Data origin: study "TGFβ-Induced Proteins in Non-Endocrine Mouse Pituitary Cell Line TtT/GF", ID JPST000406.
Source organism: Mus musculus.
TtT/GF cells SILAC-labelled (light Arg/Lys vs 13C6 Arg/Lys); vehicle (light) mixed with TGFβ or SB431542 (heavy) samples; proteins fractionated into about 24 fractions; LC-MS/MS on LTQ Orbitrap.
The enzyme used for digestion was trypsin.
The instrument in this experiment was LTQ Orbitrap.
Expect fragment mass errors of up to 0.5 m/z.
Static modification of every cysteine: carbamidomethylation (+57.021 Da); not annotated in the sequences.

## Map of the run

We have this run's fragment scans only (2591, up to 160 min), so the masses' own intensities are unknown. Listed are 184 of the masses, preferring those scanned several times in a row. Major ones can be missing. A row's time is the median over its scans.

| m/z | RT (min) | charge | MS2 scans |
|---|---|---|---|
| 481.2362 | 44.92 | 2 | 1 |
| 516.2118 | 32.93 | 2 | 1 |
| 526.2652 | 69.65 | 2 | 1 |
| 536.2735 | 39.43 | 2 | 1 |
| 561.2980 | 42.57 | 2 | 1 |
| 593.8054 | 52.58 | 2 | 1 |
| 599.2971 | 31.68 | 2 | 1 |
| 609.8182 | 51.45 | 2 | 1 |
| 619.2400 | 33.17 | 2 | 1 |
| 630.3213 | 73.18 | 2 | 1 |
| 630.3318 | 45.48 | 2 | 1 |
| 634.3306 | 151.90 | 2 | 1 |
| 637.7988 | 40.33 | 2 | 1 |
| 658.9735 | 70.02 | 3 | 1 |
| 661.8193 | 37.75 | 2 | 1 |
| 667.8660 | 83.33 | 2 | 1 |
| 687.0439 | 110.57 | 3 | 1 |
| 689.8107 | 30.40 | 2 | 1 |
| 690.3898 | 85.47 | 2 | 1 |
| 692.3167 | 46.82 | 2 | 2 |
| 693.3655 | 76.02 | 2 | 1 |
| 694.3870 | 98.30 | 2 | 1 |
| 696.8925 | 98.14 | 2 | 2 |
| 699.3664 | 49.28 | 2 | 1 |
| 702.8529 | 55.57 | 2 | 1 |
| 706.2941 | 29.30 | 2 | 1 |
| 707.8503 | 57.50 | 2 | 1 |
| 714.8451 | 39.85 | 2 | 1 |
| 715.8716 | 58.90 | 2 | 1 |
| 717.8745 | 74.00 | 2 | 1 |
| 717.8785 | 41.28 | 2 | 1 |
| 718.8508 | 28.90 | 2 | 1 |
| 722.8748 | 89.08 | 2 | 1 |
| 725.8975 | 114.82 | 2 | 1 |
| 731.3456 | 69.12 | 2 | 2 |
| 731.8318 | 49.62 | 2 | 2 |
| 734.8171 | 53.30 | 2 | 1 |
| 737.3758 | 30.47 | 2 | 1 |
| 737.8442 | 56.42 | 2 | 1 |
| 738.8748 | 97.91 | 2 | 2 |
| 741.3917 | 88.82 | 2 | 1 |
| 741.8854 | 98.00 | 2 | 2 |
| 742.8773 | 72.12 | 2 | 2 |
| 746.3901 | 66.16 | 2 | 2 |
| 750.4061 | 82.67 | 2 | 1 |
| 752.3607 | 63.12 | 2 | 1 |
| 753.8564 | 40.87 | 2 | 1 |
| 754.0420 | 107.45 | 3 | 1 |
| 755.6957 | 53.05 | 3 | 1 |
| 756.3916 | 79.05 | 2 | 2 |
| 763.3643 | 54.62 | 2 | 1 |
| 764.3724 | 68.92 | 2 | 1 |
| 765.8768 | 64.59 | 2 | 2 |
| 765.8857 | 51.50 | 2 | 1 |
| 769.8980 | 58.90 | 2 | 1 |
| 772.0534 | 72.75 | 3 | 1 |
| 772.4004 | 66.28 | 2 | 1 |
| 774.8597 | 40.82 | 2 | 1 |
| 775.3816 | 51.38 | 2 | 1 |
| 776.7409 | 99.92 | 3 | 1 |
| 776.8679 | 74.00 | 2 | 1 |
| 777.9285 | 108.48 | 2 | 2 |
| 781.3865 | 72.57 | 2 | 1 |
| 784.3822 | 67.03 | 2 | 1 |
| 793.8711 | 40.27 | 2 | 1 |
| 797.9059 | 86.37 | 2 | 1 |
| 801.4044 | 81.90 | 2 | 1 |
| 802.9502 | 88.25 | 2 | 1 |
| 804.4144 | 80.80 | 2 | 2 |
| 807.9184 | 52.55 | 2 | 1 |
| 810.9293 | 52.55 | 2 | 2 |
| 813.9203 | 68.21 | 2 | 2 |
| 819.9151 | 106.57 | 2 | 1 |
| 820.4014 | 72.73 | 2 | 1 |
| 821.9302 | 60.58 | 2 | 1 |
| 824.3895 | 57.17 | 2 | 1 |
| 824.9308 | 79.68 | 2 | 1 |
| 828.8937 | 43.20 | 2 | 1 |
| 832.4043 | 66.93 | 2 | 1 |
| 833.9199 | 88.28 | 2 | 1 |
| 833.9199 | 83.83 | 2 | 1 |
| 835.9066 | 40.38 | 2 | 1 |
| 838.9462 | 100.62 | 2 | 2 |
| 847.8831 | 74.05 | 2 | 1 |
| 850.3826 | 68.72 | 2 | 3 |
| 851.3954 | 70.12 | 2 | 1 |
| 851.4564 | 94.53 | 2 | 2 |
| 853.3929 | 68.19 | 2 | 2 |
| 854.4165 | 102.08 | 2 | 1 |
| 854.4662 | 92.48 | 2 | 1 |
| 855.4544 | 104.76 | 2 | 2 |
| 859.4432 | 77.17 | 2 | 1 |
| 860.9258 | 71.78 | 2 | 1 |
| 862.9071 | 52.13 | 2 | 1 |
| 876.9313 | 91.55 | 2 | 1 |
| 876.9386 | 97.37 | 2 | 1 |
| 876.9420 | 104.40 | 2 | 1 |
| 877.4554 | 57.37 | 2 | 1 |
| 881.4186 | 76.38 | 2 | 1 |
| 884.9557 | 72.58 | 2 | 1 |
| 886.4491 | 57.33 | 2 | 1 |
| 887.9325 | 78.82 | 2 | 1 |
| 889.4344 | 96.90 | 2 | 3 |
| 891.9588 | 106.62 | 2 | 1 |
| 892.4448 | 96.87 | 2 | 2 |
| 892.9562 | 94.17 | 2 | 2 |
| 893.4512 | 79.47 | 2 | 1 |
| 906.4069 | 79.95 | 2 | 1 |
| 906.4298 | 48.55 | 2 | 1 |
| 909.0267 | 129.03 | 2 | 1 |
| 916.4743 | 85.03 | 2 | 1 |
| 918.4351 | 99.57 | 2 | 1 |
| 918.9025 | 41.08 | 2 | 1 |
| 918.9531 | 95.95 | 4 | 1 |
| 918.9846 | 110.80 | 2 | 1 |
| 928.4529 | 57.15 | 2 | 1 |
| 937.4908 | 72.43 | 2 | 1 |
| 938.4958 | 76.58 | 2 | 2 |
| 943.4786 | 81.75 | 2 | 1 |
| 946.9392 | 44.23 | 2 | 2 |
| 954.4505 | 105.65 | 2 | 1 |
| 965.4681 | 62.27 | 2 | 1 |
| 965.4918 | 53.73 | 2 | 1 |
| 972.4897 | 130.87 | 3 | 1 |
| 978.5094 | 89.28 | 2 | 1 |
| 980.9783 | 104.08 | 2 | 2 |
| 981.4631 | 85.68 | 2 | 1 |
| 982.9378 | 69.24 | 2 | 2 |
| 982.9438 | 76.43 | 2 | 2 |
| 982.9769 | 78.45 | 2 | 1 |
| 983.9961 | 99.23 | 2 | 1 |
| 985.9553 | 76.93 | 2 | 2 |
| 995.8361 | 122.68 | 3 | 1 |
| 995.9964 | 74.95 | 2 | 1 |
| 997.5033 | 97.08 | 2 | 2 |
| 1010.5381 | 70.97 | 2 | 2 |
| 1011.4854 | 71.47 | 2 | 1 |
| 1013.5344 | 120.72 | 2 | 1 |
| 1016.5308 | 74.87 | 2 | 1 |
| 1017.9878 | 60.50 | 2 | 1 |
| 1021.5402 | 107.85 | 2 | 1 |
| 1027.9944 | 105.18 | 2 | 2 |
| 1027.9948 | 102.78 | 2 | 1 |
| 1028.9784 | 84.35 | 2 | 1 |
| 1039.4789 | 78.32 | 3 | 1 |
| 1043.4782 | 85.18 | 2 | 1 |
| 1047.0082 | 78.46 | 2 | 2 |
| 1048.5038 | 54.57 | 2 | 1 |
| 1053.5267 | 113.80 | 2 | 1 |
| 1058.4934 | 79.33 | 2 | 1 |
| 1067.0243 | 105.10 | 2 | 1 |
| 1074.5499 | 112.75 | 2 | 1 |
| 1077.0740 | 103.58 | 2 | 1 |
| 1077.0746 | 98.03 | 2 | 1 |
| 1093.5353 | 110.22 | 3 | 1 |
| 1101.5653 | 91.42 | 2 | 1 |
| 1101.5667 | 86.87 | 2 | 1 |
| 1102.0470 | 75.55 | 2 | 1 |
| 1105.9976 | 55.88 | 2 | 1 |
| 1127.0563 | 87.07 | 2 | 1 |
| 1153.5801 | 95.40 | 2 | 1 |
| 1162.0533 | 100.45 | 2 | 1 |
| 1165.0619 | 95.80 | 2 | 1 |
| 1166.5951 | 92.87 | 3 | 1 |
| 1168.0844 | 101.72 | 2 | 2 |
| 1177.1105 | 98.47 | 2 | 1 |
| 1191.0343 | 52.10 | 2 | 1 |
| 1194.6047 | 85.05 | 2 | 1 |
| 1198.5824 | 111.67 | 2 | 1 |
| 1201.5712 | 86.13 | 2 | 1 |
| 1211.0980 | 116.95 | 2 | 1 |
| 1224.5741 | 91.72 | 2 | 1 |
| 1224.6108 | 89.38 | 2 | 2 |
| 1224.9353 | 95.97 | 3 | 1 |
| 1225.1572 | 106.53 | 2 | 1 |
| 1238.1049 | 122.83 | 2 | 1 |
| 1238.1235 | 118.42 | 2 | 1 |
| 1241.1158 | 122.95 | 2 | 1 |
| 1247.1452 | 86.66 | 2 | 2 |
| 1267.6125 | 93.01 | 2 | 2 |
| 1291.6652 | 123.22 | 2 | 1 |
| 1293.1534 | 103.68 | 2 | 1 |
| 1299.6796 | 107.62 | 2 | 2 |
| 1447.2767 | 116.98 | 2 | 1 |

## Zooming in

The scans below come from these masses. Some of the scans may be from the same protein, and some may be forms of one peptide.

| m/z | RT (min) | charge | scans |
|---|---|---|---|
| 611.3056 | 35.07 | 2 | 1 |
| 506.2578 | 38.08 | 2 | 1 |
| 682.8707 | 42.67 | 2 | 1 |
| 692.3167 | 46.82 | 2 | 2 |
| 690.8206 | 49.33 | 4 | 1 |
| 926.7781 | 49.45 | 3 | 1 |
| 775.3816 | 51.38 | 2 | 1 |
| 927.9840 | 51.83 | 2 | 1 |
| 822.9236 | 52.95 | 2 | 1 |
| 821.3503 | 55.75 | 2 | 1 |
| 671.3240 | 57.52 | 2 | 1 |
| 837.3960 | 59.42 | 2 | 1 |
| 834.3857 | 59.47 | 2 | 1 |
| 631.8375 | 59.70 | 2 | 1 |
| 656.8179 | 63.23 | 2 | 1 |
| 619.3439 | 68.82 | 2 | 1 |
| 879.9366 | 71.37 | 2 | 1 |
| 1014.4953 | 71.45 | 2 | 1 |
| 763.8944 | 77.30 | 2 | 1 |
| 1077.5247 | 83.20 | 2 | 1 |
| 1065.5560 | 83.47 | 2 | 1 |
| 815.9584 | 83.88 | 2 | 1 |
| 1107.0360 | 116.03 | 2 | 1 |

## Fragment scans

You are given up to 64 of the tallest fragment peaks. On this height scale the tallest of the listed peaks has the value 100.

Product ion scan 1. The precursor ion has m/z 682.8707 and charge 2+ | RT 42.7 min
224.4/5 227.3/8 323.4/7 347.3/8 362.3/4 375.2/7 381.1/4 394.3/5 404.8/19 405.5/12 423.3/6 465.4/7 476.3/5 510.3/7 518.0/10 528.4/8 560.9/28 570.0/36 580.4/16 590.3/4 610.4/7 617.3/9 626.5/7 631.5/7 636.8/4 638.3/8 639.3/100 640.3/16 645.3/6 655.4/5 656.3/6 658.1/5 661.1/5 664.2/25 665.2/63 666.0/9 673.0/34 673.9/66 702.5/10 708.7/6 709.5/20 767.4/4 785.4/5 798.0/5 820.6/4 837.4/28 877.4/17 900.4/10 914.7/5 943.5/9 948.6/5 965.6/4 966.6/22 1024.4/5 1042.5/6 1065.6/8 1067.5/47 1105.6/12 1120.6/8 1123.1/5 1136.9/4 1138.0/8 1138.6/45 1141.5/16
Top candidate: LLATEQEDAAVAK(+6.02)
ID confidence: 0.99
Interpreted peaks: [(323.4, "y3"), (394.3, "y4"), (465.4, "y5"), (510.3, "b5-H2O"), (528.4, "b5"), (560.9, "y11-H2O^2+"), (570.0, "y11^2+"), (580.4, "y6"), (617.3, "y12-H2O^2+"), (626.5, "y12^2+"), (638.3, "b6-H2O"), (639.3, "b6-NH3"), (640.3, "b6-NH3 M+1"), (656.3, "b6"), (673.9, "parent-H2O^2+"), (709.5, "y7"), (767.4, "b7-H2O"), (785.4, "b7"), (837.4, "y8"), (900.4, "b8"), (966.6, "y9"), (1024.4, "b10-H2O"), (1042.5, "b10"), (1067.5, "y10"), (1120.6, "y11-H2O"), (1138.6, "y11"), (1141.5, "b11")]

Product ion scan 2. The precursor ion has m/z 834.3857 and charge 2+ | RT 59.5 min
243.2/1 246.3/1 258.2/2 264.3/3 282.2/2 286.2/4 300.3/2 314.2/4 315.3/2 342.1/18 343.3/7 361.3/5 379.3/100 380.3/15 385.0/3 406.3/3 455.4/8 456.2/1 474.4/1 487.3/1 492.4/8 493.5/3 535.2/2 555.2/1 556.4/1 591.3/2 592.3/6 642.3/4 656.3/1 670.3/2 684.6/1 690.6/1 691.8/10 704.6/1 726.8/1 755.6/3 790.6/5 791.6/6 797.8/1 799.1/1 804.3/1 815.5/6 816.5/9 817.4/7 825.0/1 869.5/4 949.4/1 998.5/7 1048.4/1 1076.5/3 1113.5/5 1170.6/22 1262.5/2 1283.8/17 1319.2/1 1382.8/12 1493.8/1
Top candidate: WVVIGDENYGEGSSR
ID confidence: 0.99
Interpreted peaks: [(286.2, "b2"), (406.3, "y4"), (592.3, "y6"), (691.8, "y13^2+"), (755.6, "y7"), (869.5, "y8"), (998.5, "y9"), (1076.5, "b9"), (1113.5, "y10"), (1170.6, "y11"), (1283.8, "y12"), (1382.8, "y13"), (1493.8, "b14")]

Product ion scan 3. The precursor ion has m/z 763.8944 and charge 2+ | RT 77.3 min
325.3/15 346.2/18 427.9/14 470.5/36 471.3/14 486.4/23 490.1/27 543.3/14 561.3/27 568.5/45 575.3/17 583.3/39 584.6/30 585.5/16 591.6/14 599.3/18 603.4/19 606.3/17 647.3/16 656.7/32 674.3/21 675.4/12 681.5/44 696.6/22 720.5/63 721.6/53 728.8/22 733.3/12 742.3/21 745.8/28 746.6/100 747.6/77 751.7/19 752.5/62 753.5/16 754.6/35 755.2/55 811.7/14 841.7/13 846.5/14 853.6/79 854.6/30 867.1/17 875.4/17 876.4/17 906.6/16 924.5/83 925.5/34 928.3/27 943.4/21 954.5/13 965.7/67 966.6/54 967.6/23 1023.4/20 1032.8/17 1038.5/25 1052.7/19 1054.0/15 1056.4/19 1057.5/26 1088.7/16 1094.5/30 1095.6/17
Top candidate: IGDFGLATALENDGK(+6.02)
ID confidence: 0.99
Interpreted peaks: [(325.3, "y3"), (568.5, "y5"), (575.3, "a6"), (603.4, "b6"), (674.3, "b7"), (681.5, "y6"), (752.5, "y7"), (753.5, "y7 M+1"), (755.2, "parent-H2O^2+"), (846.5, "b9"), (853.6, "y8"), (854.6, "y8 M+1"), (924.5, "y9"), (925.5, "y9 M+1"), (1088.7, "b11"), (1094.5, "y11"), (1095.6, "y11 M+1")]

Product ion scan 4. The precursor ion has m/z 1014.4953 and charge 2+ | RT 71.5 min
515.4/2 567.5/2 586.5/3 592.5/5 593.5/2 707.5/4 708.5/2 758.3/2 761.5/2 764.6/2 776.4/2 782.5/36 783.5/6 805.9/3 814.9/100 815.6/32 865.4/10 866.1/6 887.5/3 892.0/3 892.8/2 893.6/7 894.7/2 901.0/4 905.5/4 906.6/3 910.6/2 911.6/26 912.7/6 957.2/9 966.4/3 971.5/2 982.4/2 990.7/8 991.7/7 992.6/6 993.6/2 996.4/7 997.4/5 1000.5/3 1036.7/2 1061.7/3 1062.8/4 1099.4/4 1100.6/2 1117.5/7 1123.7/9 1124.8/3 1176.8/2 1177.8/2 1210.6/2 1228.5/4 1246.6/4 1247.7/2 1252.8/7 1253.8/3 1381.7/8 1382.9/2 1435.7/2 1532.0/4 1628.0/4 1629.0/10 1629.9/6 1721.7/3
Top candidate: DTSEDVEELVEPVAAHGPK(+6.02)
ID confidence: 0.99
Interpreted peaks: [(515.4, "y5"), (586.5, "y6"), (758.3, "b7-H2O"), (764.6, "y8-H2O"), (776.4, "b7"), (782.5, "y8"), (783.5, "y8 M+1"), (887.5, "b8-H2O"), (893.6, "y9-H2O"), (894.7, "y9-H2O M+1"), (905.5, "b8"), (911.6, "y9"), (912.7, "y9 M+1"), (957.2, "y18^2+"), (1000.5, "b9-H2O"), (1099.4, "b10-H2O"), (1117.5, "b10"), (1123.7, "y11"), (1124.8, "y11 M+1"), (1228.5, "b11-H2O"), (1246.6, "b11"), (1247.7, "b11 M+1"), (1252.8, "y12"), (1253.8, "y12 M+1"), (1381.7, "y13"), (1382.9, "y13 M+1"), (1721.7, "b16")]

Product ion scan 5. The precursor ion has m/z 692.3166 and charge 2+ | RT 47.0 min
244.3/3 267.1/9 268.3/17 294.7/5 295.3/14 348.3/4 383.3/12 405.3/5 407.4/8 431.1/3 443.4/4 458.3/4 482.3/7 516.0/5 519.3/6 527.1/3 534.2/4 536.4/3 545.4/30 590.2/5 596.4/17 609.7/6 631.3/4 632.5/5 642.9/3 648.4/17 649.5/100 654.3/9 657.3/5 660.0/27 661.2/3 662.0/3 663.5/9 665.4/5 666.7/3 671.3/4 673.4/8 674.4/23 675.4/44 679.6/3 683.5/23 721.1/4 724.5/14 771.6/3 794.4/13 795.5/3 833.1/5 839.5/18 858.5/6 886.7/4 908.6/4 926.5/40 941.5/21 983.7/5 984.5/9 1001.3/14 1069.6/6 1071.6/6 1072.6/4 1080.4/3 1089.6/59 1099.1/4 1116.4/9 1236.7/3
Top candidate: FFYSDQNVDSR(+6.02)
ID confidence: 0.99
Interpreted peaks: [(267.1, "a2"), (268.3, "y2"), (295.3, "b2"), (383.3, "y3"), (458.3, "b3"), (482.3, "y4"), (545.4, "b4"), (596.4, "y5"), (683.5, "parent-H2O^2+"), (724.5, "y6"), (839.5, "y7"), (926.5, "y8"), (984.5, "b8-NH3"), (1071.6, "y9-H2O"), (1089.6, "y9"), (1116.4, "b9"), (1236.7, "y10")]

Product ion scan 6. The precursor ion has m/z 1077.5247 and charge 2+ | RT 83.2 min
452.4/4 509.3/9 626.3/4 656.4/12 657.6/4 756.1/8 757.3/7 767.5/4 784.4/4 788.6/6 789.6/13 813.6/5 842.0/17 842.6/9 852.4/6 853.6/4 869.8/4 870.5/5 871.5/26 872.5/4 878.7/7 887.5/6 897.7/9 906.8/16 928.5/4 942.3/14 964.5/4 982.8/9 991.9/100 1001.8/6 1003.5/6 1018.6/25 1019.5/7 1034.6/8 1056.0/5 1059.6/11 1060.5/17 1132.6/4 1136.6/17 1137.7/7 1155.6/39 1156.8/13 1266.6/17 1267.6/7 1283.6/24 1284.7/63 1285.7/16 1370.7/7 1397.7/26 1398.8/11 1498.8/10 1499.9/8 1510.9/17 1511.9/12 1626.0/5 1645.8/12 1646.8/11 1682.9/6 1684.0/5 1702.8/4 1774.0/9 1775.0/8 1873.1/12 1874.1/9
Top candidate: GDVAEGDLIEHFSQFGAVEK(+6.02)
ID confidence: 0.99
Interpreted peaks: [(452.4, "y4"), (509.3, "y5"), (626.3, "b7-H2O"), (656.4, "y6"), (657.6, "y6 M+1"), (756.1, "y13^2+"), (767.5, "y7-NH3"), (784.4, "y7"), (813.6, "y14^2+"), (842.0, "y15^2+"), (870.5, "b9"), (871.5, "y8"), (872.5, "y8 M+1"), (887.5, "b17^2+"), (897.7, "y16-H2O^2+"), (906.8, "y16^2+"), (942.3, "y17^2+"), (982.8, "y18-H2O^2+"), (991.9, "y18^2+"), (1018.6, "y9"), (1019.5, "y9 M+1"), (1136.6, "b11"), (1155.6, "y10"), (1156.8, "y10 M+1"), (1266.6, "y11-H2O or b12-NH3"), (1283.6, "b12"), (1284.7, "y11"), (1285.7, "y11 M+1"), (1370.7, "b13"), (1397.7, "y12"), (1398.8, "y12 M+1"), (1498.8, "b14"), (1499.9, "b14 M+1"), (1510.9, "y13"), (1511.9, "y13 M+1"), (1626.0, "y14"), (1645.8, "b15"), (1646.8, "b15 M+1"), (1682.9, "y15"), (1684.0, "y15 M+1"), (1702.8, "b16"), (1774.0, "b17"), (1775.0, "b17 M+1")]

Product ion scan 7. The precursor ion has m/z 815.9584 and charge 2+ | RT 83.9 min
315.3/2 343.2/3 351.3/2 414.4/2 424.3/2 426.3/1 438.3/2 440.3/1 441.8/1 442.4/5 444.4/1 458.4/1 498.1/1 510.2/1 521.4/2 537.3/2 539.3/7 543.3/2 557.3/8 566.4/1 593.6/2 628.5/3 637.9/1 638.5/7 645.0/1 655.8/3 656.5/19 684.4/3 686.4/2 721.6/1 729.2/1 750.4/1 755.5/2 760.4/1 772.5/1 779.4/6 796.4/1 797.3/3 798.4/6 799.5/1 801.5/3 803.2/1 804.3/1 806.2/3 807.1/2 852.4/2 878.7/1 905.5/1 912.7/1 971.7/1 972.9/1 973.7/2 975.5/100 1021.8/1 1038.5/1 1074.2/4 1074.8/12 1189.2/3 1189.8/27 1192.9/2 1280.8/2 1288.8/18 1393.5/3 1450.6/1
Top candidate: TGAIVDVPVGEELLGR(+6.02)
ID confidence: 0.99
Interpreted peaks: [(343.2, "b4"), (424.3, "b5-H2O"), (442.4, "b5"), (539.3, "b6-H2O"), (557.3, "b6"), (628.5, "a7"), (638.5, "b7-H2O"), (656.5, "b7"), (779.4, "y7"), (975.5, "y9"), (1074.8, "y10"), (1189.8, "y11"), (1280.8, "b13"), (1288.8, "y12"), (1393.5, "b14")]

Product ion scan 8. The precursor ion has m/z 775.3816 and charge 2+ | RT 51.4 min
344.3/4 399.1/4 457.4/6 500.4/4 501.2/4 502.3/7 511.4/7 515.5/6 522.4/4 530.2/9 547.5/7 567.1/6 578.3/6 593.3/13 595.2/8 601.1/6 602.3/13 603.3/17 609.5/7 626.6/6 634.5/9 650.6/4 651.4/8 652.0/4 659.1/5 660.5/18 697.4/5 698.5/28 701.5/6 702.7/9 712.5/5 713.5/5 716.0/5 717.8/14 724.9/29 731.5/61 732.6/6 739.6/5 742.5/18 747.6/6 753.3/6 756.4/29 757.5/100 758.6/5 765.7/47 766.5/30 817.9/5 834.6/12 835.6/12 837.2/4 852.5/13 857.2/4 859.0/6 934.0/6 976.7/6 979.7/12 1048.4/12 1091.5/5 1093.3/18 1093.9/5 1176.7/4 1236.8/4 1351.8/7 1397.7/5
Top candidate: DDILNGSHPVSFDK(+6.02)
ID confidence: 0.99
Interpreted peaks: [(344.3, "b3"), (457.4, "b4"), (502.3, "y4"), (547.5, "y10^2+"), (660.5, "y12^2+"), (697.4, "b7-H2O"), (698.5, "y6"), (717.8, "y13^2+"), (834.6, "b8-H2O"), (835.6, "y7"), (852.5, "b8"), (979.7, "y9"), (1048.4, "b10"), (1397.7, "b13")]

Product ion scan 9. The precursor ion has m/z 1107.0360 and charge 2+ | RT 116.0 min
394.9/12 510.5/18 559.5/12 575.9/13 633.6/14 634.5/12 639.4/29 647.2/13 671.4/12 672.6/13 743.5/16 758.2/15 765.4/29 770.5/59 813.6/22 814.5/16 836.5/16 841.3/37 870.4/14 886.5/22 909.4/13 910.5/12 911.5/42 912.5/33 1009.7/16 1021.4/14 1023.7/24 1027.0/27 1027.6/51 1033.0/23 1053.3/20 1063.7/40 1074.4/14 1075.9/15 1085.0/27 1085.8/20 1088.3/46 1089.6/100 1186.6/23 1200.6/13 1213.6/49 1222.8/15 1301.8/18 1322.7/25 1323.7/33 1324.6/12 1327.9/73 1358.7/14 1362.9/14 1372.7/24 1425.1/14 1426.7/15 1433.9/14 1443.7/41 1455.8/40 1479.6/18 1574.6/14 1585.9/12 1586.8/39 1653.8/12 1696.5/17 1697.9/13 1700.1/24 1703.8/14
Top candidate: LASEILMQNWDAAMEDLTR(+6.02)
ID confidence: 0.99
Interpreted peaks: [(510.5, "y4"), (639.4, "y5"), (770.5, "y6"), (841.3, "y7"), (886.5, "b8"), (1027.6, "y9"), (1186.6, "b10"), (1213.6, "y10"), (1301.8, "b11"), (1327.9, "y11"), (1372.7, "b12"), (1426.7, "b13-NH3"), (1443.7, "b13"), (1455.8, "y12"), (1574.6, "b14"), (1586.8, "y13"), (1703.8, "b15")]

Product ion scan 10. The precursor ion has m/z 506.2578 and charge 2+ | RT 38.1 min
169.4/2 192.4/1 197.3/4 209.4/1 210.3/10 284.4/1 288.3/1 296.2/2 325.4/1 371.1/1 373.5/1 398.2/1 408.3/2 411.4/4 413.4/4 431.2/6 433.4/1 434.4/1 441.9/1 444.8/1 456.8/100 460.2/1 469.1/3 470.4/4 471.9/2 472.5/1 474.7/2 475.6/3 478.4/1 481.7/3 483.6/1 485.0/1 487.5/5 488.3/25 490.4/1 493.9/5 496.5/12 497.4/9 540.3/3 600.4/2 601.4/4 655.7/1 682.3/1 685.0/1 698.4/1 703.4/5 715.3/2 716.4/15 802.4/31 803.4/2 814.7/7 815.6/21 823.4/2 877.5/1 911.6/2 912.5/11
Top candidate: VPVDEFDGK(+6.02)
ID confidence: 0.99
Interpreted peaks: [(169.4, "a2"), (197.3, "b2"), (210.3, "y2"), (411.4, "b4"), (456.8, "y8^2+"), (540.3, "b5"), (601.4, "y5"), (716.4, "y6"), (802.4, "b7"), (803.4, "b7 M+1"), (815.6, "y7"), (912.5, "y8")]

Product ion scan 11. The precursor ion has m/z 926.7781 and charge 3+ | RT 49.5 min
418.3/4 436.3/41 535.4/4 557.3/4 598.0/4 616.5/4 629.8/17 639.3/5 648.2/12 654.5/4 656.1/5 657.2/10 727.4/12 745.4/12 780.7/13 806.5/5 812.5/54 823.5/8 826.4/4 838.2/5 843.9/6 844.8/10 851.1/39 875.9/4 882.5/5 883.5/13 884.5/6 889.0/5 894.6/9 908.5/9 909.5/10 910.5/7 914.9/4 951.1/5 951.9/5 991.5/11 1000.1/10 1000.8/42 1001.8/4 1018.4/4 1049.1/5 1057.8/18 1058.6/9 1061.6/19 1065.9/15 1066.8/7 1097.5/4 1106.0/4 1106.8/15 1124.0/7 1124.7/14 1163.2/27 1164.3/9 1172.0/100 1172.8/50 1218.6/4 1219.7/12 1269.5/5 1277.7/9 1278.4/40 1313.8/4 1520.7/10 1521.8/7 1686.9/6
Top candidate: IDDPTDSK(+6.02)PEDWDK(+6.02)PEHIPDPDAK(+6.02)
ID confidence: 0.99
Interpreted peaks: [(418.3, "y4-H2O"), (436.3, "y4"), (629.8, "y11^2+"), (639.3, "b6-H2O"), (648.2, "y6"), (657.2, "b6"), (780.7, "y13^2+"), (812.5, "y21^3+"), (838.2, "y14^2+"), (851.1, "y22^3+"), (951.1, "y16^2+"), (1000.8, "b17-H2O^2+"), (1061.6, "y18^2+"), (1065.9, "b18^2+"), (1124.7, "y10"), (1163.2, "b20-H2O^2+"), (1172.0, "b20^2+"), (1219.7, "b11"), (1278.4, "b22^2+"), (1313.8, "b23^2+"), (1520.7, "b13"), (1521.8, "b13 M+1")]

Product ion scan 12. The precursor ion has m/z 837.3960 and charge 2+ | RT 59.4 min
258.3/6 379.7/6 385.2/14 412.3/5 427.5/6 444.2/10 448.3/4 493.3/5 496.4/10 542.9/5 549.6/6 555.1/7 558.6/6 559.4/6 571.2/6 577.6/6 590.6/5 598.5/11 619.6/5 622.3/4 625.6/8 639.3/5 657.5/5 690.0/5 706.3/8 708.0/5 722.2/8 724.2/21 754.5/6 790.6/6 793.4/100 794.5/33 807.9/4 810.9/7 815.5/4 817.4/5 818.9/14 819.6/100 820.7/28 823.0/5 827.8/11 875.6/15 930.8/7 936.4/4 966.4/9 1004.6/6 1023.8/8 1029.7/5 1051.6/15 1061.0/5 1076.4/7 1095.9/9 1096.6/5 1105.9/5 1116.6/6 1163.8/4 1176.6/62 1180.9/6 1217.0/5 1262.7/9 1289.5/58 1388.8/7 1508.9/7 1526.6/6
Compared with scan 2, the neutral mass is about 6.02 Da heavier. Shifted by that mass: that scan's y4 to 412.3, y6 to 598.5, y8 to 875.6, y9 to 1004.6, y11 to 1176.6.
Top candidate: WVVIGDENYGEGSSR(+6.02)
ID confidence: 0.99
Interpreted peaks: [(258.3, "a2"), (385.2, "b3"), (412.3, "y4"), (598.5, "y6"), (875.6, "y8"), (1004.6, "y9"), (1116.6, "b10-NH3"), (1176.6, "y11"), (1262.7, "b11"), (1289.5, "y12")]

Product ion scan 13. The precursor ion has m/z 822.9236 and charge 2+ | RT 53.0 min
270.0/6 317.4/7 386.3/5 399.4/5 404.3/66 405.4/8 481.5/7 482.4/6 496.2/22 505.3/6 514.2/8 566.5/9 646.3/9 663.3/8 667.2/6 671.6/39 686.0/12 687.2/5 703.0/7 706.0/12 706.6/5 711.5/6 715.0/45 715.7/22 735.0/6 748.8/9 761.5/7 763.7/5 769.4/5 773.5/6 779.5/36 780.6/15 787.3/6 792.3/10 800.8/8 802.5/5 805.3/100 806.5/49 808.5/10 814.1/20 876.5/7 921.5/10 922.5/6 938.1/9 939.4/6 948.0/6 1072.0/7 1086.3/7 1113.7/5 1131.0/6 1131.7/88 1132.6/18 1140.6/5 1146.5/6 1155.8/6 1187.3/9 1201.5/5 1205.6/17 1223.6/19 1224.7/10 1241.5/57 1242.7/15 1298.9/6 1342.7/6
Top candidate: TDSPLPLEEASTPPGK(+6.02)
ID confidence: 0.99
Interpreted peaks: [(386.3, "y4-H2O"), (404.3, "y4"), (405.4, "y4 M+1"), (496.2, "b5-H2O"), (505.3, "y5"), (514.2, "b5"), (566.5, "y11^2+"), (646.3, "y7-NH3"), (663.3, "y7"), (671.6, "y13^2+"), (706.0, "y14-H2O^2+"), (715.0, "y14^2+"), (792.3, "y8"), (814.1, "parent-H2O^2+"), (921.5, "y9"), (922.5, "y9 M+1"), (1131.7, "y11"), (1132.6, "y11 M+1"), (1140.6, "b11"), (1223.6, "b12-H2O"), (1224.7, "b12-H2O M+1"), (1241.5, "b12")]

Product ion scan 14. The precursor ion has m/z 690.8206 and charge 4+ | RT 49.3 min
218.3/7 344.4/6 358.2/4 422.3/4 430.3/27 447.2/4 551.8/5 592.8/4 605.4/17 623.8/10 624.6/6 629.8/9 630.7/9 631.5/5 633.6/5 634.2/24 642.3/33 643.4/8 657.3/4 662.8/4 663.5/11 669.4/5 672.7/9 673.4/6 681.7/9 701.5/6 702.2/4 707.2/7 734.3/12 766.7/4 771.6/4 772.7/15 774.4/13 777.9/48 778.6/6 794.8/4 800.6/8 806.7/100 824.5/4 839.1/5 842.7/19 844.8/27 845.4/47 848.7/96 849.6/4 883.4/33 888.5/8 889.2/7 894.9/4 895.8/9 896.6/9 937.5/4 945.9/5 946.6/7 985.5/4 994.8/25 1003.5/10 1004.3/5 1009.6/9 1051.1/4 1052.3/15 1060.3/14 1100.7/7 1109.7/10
Against scan 11, this peptide measures about 18.06 Da lighter. The peaks in common include that scan's b6. Shifted by that mass, divided by the ion's charge: that scan's y18^2+ to 1052.3, y21^3+ to 806.7, y22^3+ to 844.8.
Top candidate: IDDPTDSKPEDWDKPEHIPDPDAK
ID confidence: 0.99
Interpreted peaks: [(218.3, "y2"), (430.3, "y4"), (623.8, "b16^3+ or y11^2+"), (642.3, "y6"), (643.4, "y6 M+1"), (657.3, "b6"), (681.7, "y12^2+"), (774.4, "y13^2+ or y20^3+"), (777.9, "b20^3+"), (806.7, "y21^3+"), (844.8, "y22^3+"), (848.7, "b22^3+"), (883.4, "y23^3+"), (994.8, "b17-H2O^2+ or b17-NH3^2+"), (1003.5, "b17^2+ or y9-H2O"), (1052.3, "y18^2+"), (1060.3, "b18^2+")]

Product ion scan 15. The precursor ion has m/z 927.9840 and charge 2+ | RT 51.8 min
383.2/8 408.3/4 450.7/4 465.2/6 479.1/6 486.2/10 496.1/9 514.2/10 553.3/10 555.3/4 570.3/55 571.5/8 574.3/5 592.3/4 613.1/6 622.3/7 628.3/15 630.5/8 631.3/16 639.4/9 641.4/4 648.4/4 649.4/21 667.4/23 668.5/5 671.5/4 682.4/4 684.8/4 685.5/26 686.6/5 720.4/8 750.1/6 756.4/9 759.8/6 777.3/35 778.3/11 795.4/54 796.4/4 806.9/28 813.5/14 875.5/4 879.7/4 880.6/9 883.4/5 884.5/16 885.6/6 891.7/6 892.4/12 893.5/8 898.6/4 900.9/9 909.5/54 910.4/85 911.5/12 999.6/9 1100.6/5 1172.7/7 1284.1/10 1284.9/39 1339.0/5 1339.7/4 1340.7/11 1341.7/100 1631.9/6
Top candidate: EITGIGPSTTTETETIAK(+6.02)
ID confidence: 0.99
Interpreted peaks: [(383.2, "b4-H2O"), (486.2, "a5"), (496.1, "b5-H2O"), (514.2, "b5"), (553.3, "b6-H2O"), (671.5, "y13^2+"), (756.4, "y15^2+"), (806.9, "y16^2+"), (880.6, "y8-H2O"), (898.6, "y8"), (999.6, "y9"), (1100.6, "y10"), (1284.9, "y12"), (1341.7, "y13"), (1631.9, "b16")]

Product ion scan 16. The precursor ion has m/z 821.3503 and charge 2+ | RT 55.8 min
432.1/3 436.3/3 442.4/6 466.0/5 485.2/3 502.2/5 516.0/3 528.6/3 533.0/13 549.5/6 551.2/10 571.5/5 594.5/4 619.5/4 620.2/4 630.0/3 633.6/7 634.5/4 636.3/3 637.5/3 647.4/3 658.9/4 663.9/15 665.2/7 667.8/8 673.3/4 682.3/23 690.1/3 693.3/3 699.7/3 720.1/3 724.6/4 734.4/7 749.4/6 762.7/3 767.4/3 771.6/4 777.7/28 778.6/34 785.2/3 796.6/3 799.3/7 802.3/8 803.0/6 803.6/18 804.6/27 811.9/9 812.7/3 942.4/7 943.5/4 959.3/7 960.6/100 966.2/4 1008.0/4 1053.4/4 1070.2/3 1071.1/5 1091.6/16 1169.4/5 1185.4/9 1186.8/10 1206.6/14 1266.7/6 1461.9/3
Top candidate: SGYQDMPEYENFR(+6.02)
ID confidence: 0.99
Interpreted peaks: [(436.3, "b4"), (442.4, "y3"), (551.2, "b5"), (571.5, "y4"), (665.2, "b6-NH3"), (667.8, "y10^2+"), (682.3, "b6"), (734.4, "y5"), (749.4, "y11^2+"), (777.7, "y12^2+"), (811.9, "parent-H2O^2+"), (960.6, "y7"), (1053.4, "b9-H2O"), (1091.6, "y8"), (1206.6, "y9")]

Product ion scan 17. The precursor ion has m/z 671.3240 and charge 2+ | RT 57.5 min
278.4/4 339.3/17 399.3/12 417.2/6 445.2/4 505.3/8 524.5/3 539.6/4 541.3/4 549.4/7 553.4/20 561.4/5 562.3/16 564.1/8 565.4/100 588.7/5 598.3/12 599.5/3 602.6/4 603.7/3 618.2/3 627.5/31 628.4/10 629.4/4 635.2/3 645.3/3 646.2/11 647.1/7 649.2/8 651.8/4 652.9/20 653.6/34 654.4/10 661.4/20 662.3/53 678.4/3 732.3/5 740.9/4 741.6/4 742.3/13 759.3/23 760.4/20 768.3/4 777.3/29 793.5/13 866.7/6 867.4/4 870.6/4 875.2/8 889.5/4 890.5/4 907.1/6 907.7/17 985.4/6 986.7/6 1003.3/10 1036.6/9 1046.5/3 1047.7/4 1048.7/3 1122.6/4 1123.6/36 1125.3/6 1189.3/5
Top candidate: FASENDLPEWK(+6.02)
ID confidence: 0.99
Interpreted peaks: [(339.3, "y2"), (417.2, "b4-H2O"), (549.4, "b5"), (553.4, "y9-H2O^2+"), (562.3, "y9^2+"), (565.4, "y4"), (646.2, "b6-H2O"), (661.4, "y5-NH3"), (662.3, "parent-H2O^2+"), (678.4, "y5"), (759.3, "b7-H2O"), (777.3, "b7"), (793.5, "y6"), (889.5, "y7-H2O"), (907.7, "y7"), (985.4, "b9-H2O"), (1036.6, "y8"), (1123.6, "y9")]

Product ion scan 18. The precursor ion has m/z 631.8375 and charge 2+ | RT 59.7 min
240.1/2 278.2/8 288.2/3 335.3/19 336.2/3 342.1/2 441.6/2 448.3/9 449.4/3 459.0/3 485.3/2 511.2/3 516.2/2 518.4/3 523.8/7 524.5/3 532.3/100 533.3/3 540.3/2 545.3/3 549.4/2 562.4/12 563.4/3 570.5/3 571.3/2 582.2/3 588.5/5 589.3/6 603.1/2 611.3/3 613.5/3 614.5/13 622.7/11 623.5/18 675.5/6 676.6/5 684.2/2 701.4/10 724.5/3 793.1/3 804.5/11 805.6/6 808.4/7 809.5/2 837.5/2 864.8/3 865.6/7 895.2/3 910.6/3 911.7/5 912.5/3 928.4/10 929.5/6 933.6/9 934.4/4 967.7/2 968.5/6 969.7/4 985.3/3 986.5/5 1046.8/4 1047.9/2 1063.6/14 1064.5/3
Top candidate: TDLEELNLGPR(+6.02)
ID confidence: 0.99
Interpreted peaks: [(278.2, "y2"), (335.3, "y3"), (448.3, "y4"), (449.4, "y4 M+1"), (562.4, "y5"), (563.4, "y5 M+1"), (622.7, "parent-H2O^2+"), (675.5, "y6"), (701.4, "b6"), (804.5, "y7"), (805.6, "y7 M+1"), (910.6, "b8-H2O"), (928.4, "b8"), (929.5, "b8 M+1"), (933.6, "y8"), (968.5, "b9-NH3")]

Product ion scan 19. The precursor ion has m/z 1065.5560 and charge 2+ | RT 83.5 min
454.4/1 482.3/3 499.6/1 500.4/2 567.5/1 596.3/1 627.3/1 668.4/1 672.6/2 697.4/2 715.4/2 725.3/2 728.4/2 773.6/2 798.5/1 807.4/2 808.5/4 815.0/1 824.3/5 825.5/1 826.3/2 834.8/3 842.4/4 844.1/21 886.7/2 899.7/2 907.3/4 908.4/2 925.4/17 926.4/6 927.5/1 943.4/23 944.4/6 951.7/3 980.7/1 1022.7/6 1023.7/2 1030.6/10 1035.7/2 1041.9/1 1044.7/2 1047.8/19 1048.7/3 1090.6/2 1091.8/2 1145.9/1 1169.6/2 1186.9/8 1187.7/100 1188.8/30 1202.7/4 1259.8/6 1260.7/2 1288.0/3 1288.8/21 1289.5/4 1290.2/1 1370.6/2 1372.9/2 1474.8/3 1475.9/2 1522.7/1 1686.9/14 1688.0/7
Top candidate: EVSQPDWTPPPEVTLSLTK(+6.02)
ID confidence: 0.99
Interpreted peaks: [(668.4, "y6"), (824.3, "b7-H2O"), (842.4, "b7"), (844.1, "y15^2+"), (925.4, "b8-H2O"), (943.4, "b8"), (944.4, "b8 M+1"), (951.7, "y17^2+"), (1169.6, "y11-H2O"), (1187.7, "y11"), (1188.8, "y11 M+1"), (1288.8, "y12"), (1474.8, "y13"), (1475.9, "y13 M+1"), (1686.9, "y15"), (1688.0, "y15 M+1")]

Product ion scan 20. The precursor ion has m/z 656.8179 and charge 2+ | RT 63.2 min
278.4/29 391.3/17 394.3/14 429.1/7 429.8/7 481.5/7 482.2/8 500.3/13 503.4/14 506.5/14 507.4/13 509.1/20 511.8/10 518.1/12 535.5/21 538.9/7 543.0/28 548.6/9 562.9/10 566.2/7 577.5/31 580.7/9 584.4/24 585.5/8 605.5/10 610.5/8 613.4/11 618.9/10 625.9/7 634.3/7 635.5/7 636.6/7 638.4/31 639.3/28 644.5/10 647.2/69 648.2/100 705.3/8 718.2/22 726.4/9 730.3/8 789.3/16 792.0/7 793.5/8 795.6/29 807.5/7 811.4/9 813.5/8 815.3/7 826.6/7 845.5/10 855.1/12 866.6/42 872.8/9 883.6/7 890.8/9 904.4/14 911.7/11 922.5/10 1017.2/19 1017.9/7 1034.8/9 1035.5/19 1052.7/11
Top candidate: EMGEAFAADIPR(+6.02)
ID confidence: 0.99
Interpreted peaks: [(278.4, "y2"), (391.3, "y3"), (429.1, "b4-H2O"), (500.3, "b5-H2O"), (506.5, "y4"), (518.1, "b5 or y10-H2O^2+"), (577.5, "y5"), (648.2, "parent-H2O^2+"), (795.6, "y7"), (807.5, "b8"), (866.6, "y8"), (904.4, "b9-H2O"), (922.5, "b9"), (1035.5, "b10"), (1052.7, "y10")]

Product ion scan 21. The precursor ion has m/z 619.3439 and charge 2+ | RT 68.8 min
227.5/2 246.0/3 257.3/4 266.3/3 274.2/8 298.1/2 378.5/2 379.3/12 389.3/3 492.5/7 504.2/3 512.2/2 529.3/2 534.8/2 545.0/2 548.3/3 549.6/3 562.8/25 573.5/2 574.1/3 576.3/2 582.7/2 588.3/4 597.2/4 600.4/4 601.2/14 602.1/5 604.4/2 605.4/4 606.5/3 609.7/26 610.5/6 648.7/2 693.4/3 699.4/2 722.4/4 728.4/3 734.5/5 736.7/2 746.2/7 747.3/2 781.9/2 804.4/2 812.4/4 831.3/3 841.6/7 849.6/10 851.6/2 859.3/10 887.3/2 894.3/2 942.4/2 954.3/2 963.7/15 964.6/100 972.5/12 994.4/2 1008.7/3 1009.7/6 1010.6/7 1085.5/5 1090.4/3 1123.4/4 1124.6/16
Top candidate: ICDDELILIK(+6.02)
ID confidence: 0.99
Interpreted peaks: [(266.3, "y2"), (274.2, "b2"), (379.3, "y3"), (389.3, "b3"), (492.5, "y4"), (504.2, "b4"), (562.8, "y9^2+"), (728.4, "b6-H2O"), (734.5, "y6"), (746.2, "b6"), (747.3, "b6 M+1"), (849.6, "y7"), (859.3, "b7"), (964.6, "y8"), (972.5, "b8"), (1085.5, "b9"), (1124.6, "y9")]

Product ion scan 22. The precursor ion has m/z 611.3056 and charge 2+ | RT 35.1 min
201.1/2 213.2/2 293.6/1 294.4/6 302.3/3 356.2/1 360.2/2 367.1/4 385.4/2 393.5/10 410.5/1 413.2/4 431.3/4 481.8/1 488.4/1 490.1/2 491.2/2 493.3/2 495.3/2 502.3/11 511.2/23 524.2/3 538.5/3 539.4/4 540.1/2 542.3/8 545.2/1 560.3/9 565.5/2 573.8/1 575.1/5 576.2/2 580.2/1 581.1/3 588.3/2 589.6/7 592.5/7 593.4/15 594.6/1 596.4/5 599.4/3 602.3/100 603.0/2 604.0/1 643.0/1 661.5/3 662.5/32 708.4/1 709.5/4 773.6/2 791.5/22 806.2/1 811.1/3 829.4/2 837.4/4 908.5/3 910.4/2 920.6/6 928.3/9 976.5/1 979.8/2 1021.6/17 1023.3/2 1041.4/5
Top candidate: AETEEGPDVLR(+6.02)
ID confidence: 0.99
Interpreted peaks: [(294.4, "y2"), (302.3, "b3"), (393.5, "y3"), (413.2, "b4-H2O"), (431.3, "b4"), (502.3, "y9-H2O^2+"), (511.2, "y9^2+"), (542.3, "b5-H2O"), (560.3, "b5"), (599.4, "b6-H2O"), (602.3, "parent-H2O^2+"), (662.5, "y6"), (791.5, "y7"), (829.4, "b8"), (910.4, "b9-H2O"), (920.6, "y8"), (928.3, "b9"), (1021.6, "y9"), (1041.4, "b10")]

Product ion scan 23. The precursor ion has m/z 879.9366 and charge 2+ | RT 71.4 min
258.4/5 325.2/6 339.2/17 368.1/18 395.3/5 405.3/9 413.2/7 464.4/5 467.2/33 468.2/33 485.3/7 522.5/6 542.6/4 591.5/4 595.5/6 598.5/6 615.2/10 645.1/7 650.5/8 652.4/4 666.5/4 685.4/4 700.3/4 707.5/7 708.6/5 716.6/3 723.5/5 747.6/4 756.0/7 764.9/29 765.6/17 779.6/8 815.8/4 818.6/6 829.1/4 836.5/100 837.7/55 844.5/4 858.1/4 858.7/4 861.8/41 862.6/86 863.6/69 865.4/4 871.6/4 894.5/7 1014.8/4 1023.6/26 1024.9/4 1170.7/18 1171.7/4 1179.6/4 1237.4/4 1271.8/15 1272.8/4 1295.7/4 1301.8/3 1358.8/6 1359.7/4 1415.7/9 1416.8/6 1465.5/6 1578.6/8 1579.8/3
Top candidate: MVLGSTFEDEQEVIR(+6.02)
ID confidence: 0.99
Interpreted peaks: [(522.5, "y4"), (650.5, "y5"), (764.9, "y13^2+"), (779.6, "y6"), (865.4, "b8"), (894.5, "y7"), (1023.6, "y8"), (1170.7, "y9"), (1171.7, "y9 M+1"), (1271.8, "y10"), (1272.8, "y10 M+1"), (1358.8, "y11"), (1359.7, "y11 M+1"), (1415.7, "y12"), (1416.8, "y12 M+1"), (1578.6, "b14"), (1579.8, "b14 M+1")]

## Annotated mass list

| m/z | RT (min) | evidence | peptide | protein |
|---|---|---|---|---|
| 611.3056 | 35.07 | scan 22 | AETEEGPDVLR(+6.02) | Sec23a |
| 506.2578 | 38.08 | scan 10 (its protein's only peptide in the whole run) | VPVDEFDGK(+6.02) | Ddx1 (rests on one peptide) |
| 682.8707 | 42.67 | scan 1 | LLATEQEDAAVAK(+6.02) | Rrbp1 |
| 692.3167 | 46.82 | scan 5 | FFYSDQNVDSR(+6.02) | Tln1 (or a close relative) |
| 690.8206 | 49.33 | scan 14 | IDDPTDSKPEDWDKPEHIPDPDAK | Calr |
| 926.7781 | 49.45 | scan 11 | IDDPTDSK(+6.02)PEDWDK(+6.02)PEHIPDPDAK(+6.02) | Calr |
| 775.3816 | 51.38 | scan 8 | DDILNGSHPVSFDK(+6.02) | Tln1 |
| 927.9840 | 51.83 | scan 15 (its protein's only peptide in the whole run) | EITGIGPSTTTETETIAK(+6.02) | Vps26a (rests on one peptide) |
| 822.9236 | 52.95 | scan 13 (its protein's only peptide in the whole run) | TDSPLPLEEASTPPGK(+6.02) | Tmem115 (rests on one peptide) |
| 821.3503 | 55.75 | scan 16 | SGYQDMPEYENFR(+6.02) | Sec23a |
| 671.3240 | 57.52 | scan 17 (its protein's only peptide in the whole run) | FASENDLPEWK(+6.02) | Ranbp1 (rests on one peptide) |
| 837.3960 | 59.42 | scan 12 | WVVIGDENYGEGSSR(+6.02) | Aco2 |
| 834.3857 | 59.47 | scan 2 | WVVIGDENYGEGSSR | Aco2 |
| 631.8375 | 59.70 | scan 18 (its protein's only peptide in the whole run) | TDLEELNLGPR(+6.02) | Arfip1 (rests on one peptide) |
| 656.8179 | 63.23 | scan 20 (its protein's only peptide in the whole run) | EMGEAFAADIPR(+6.02) | Ap2a1 (rests on one peptide) |
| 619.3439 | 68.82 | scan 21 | ICDDELILIK(+6.02) | Tcp1 |
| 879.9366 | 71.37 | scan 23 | MVLGSTFEDEQEVIR(+6.02) | Cyp20a1 |
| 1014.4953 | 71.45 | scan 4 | DTSEDVEELVEPVAAHGPK(+6.02) | Psmd1 |
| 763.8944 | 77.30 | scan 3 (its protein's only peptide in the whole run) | IGDFGLATALENDGK(+6.02) | Eif2ak2 (rests on one peptide) |
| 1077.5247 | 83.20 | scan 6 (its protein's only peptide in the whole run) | GDVAEGDLIEHFSQFGAVEK(+6.02) | Hnrnpa0 (rests on one peptide) |
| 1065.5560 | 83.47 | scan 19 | EVSQPDWTPPPEVTLSLTK(+6.02) | Pdia4 |
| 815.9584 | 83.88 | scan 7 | TGAIVDVPVGEELLGR(+6.02) | Atp5f1a |
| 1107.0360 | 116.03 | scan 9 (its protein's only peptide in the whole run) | LASEILMQNWDAAMEDLTR(+6.02) | Eif3e (rests on one peptide) |

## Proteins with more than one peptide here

- Scans 5 and 8: 2 peptides of Talin-1 (Tln1, P26039). These scans cover residues 197-207 and 221-234 of its 2541 residues. 1 of the peptides could also come from a close relative.
- Scans 16 and 22: 2 peptides of Protein transport protein Sec23A (Sec23a, Q01405). These scans cover residues 534-544 and 670-682 of its 765 residues.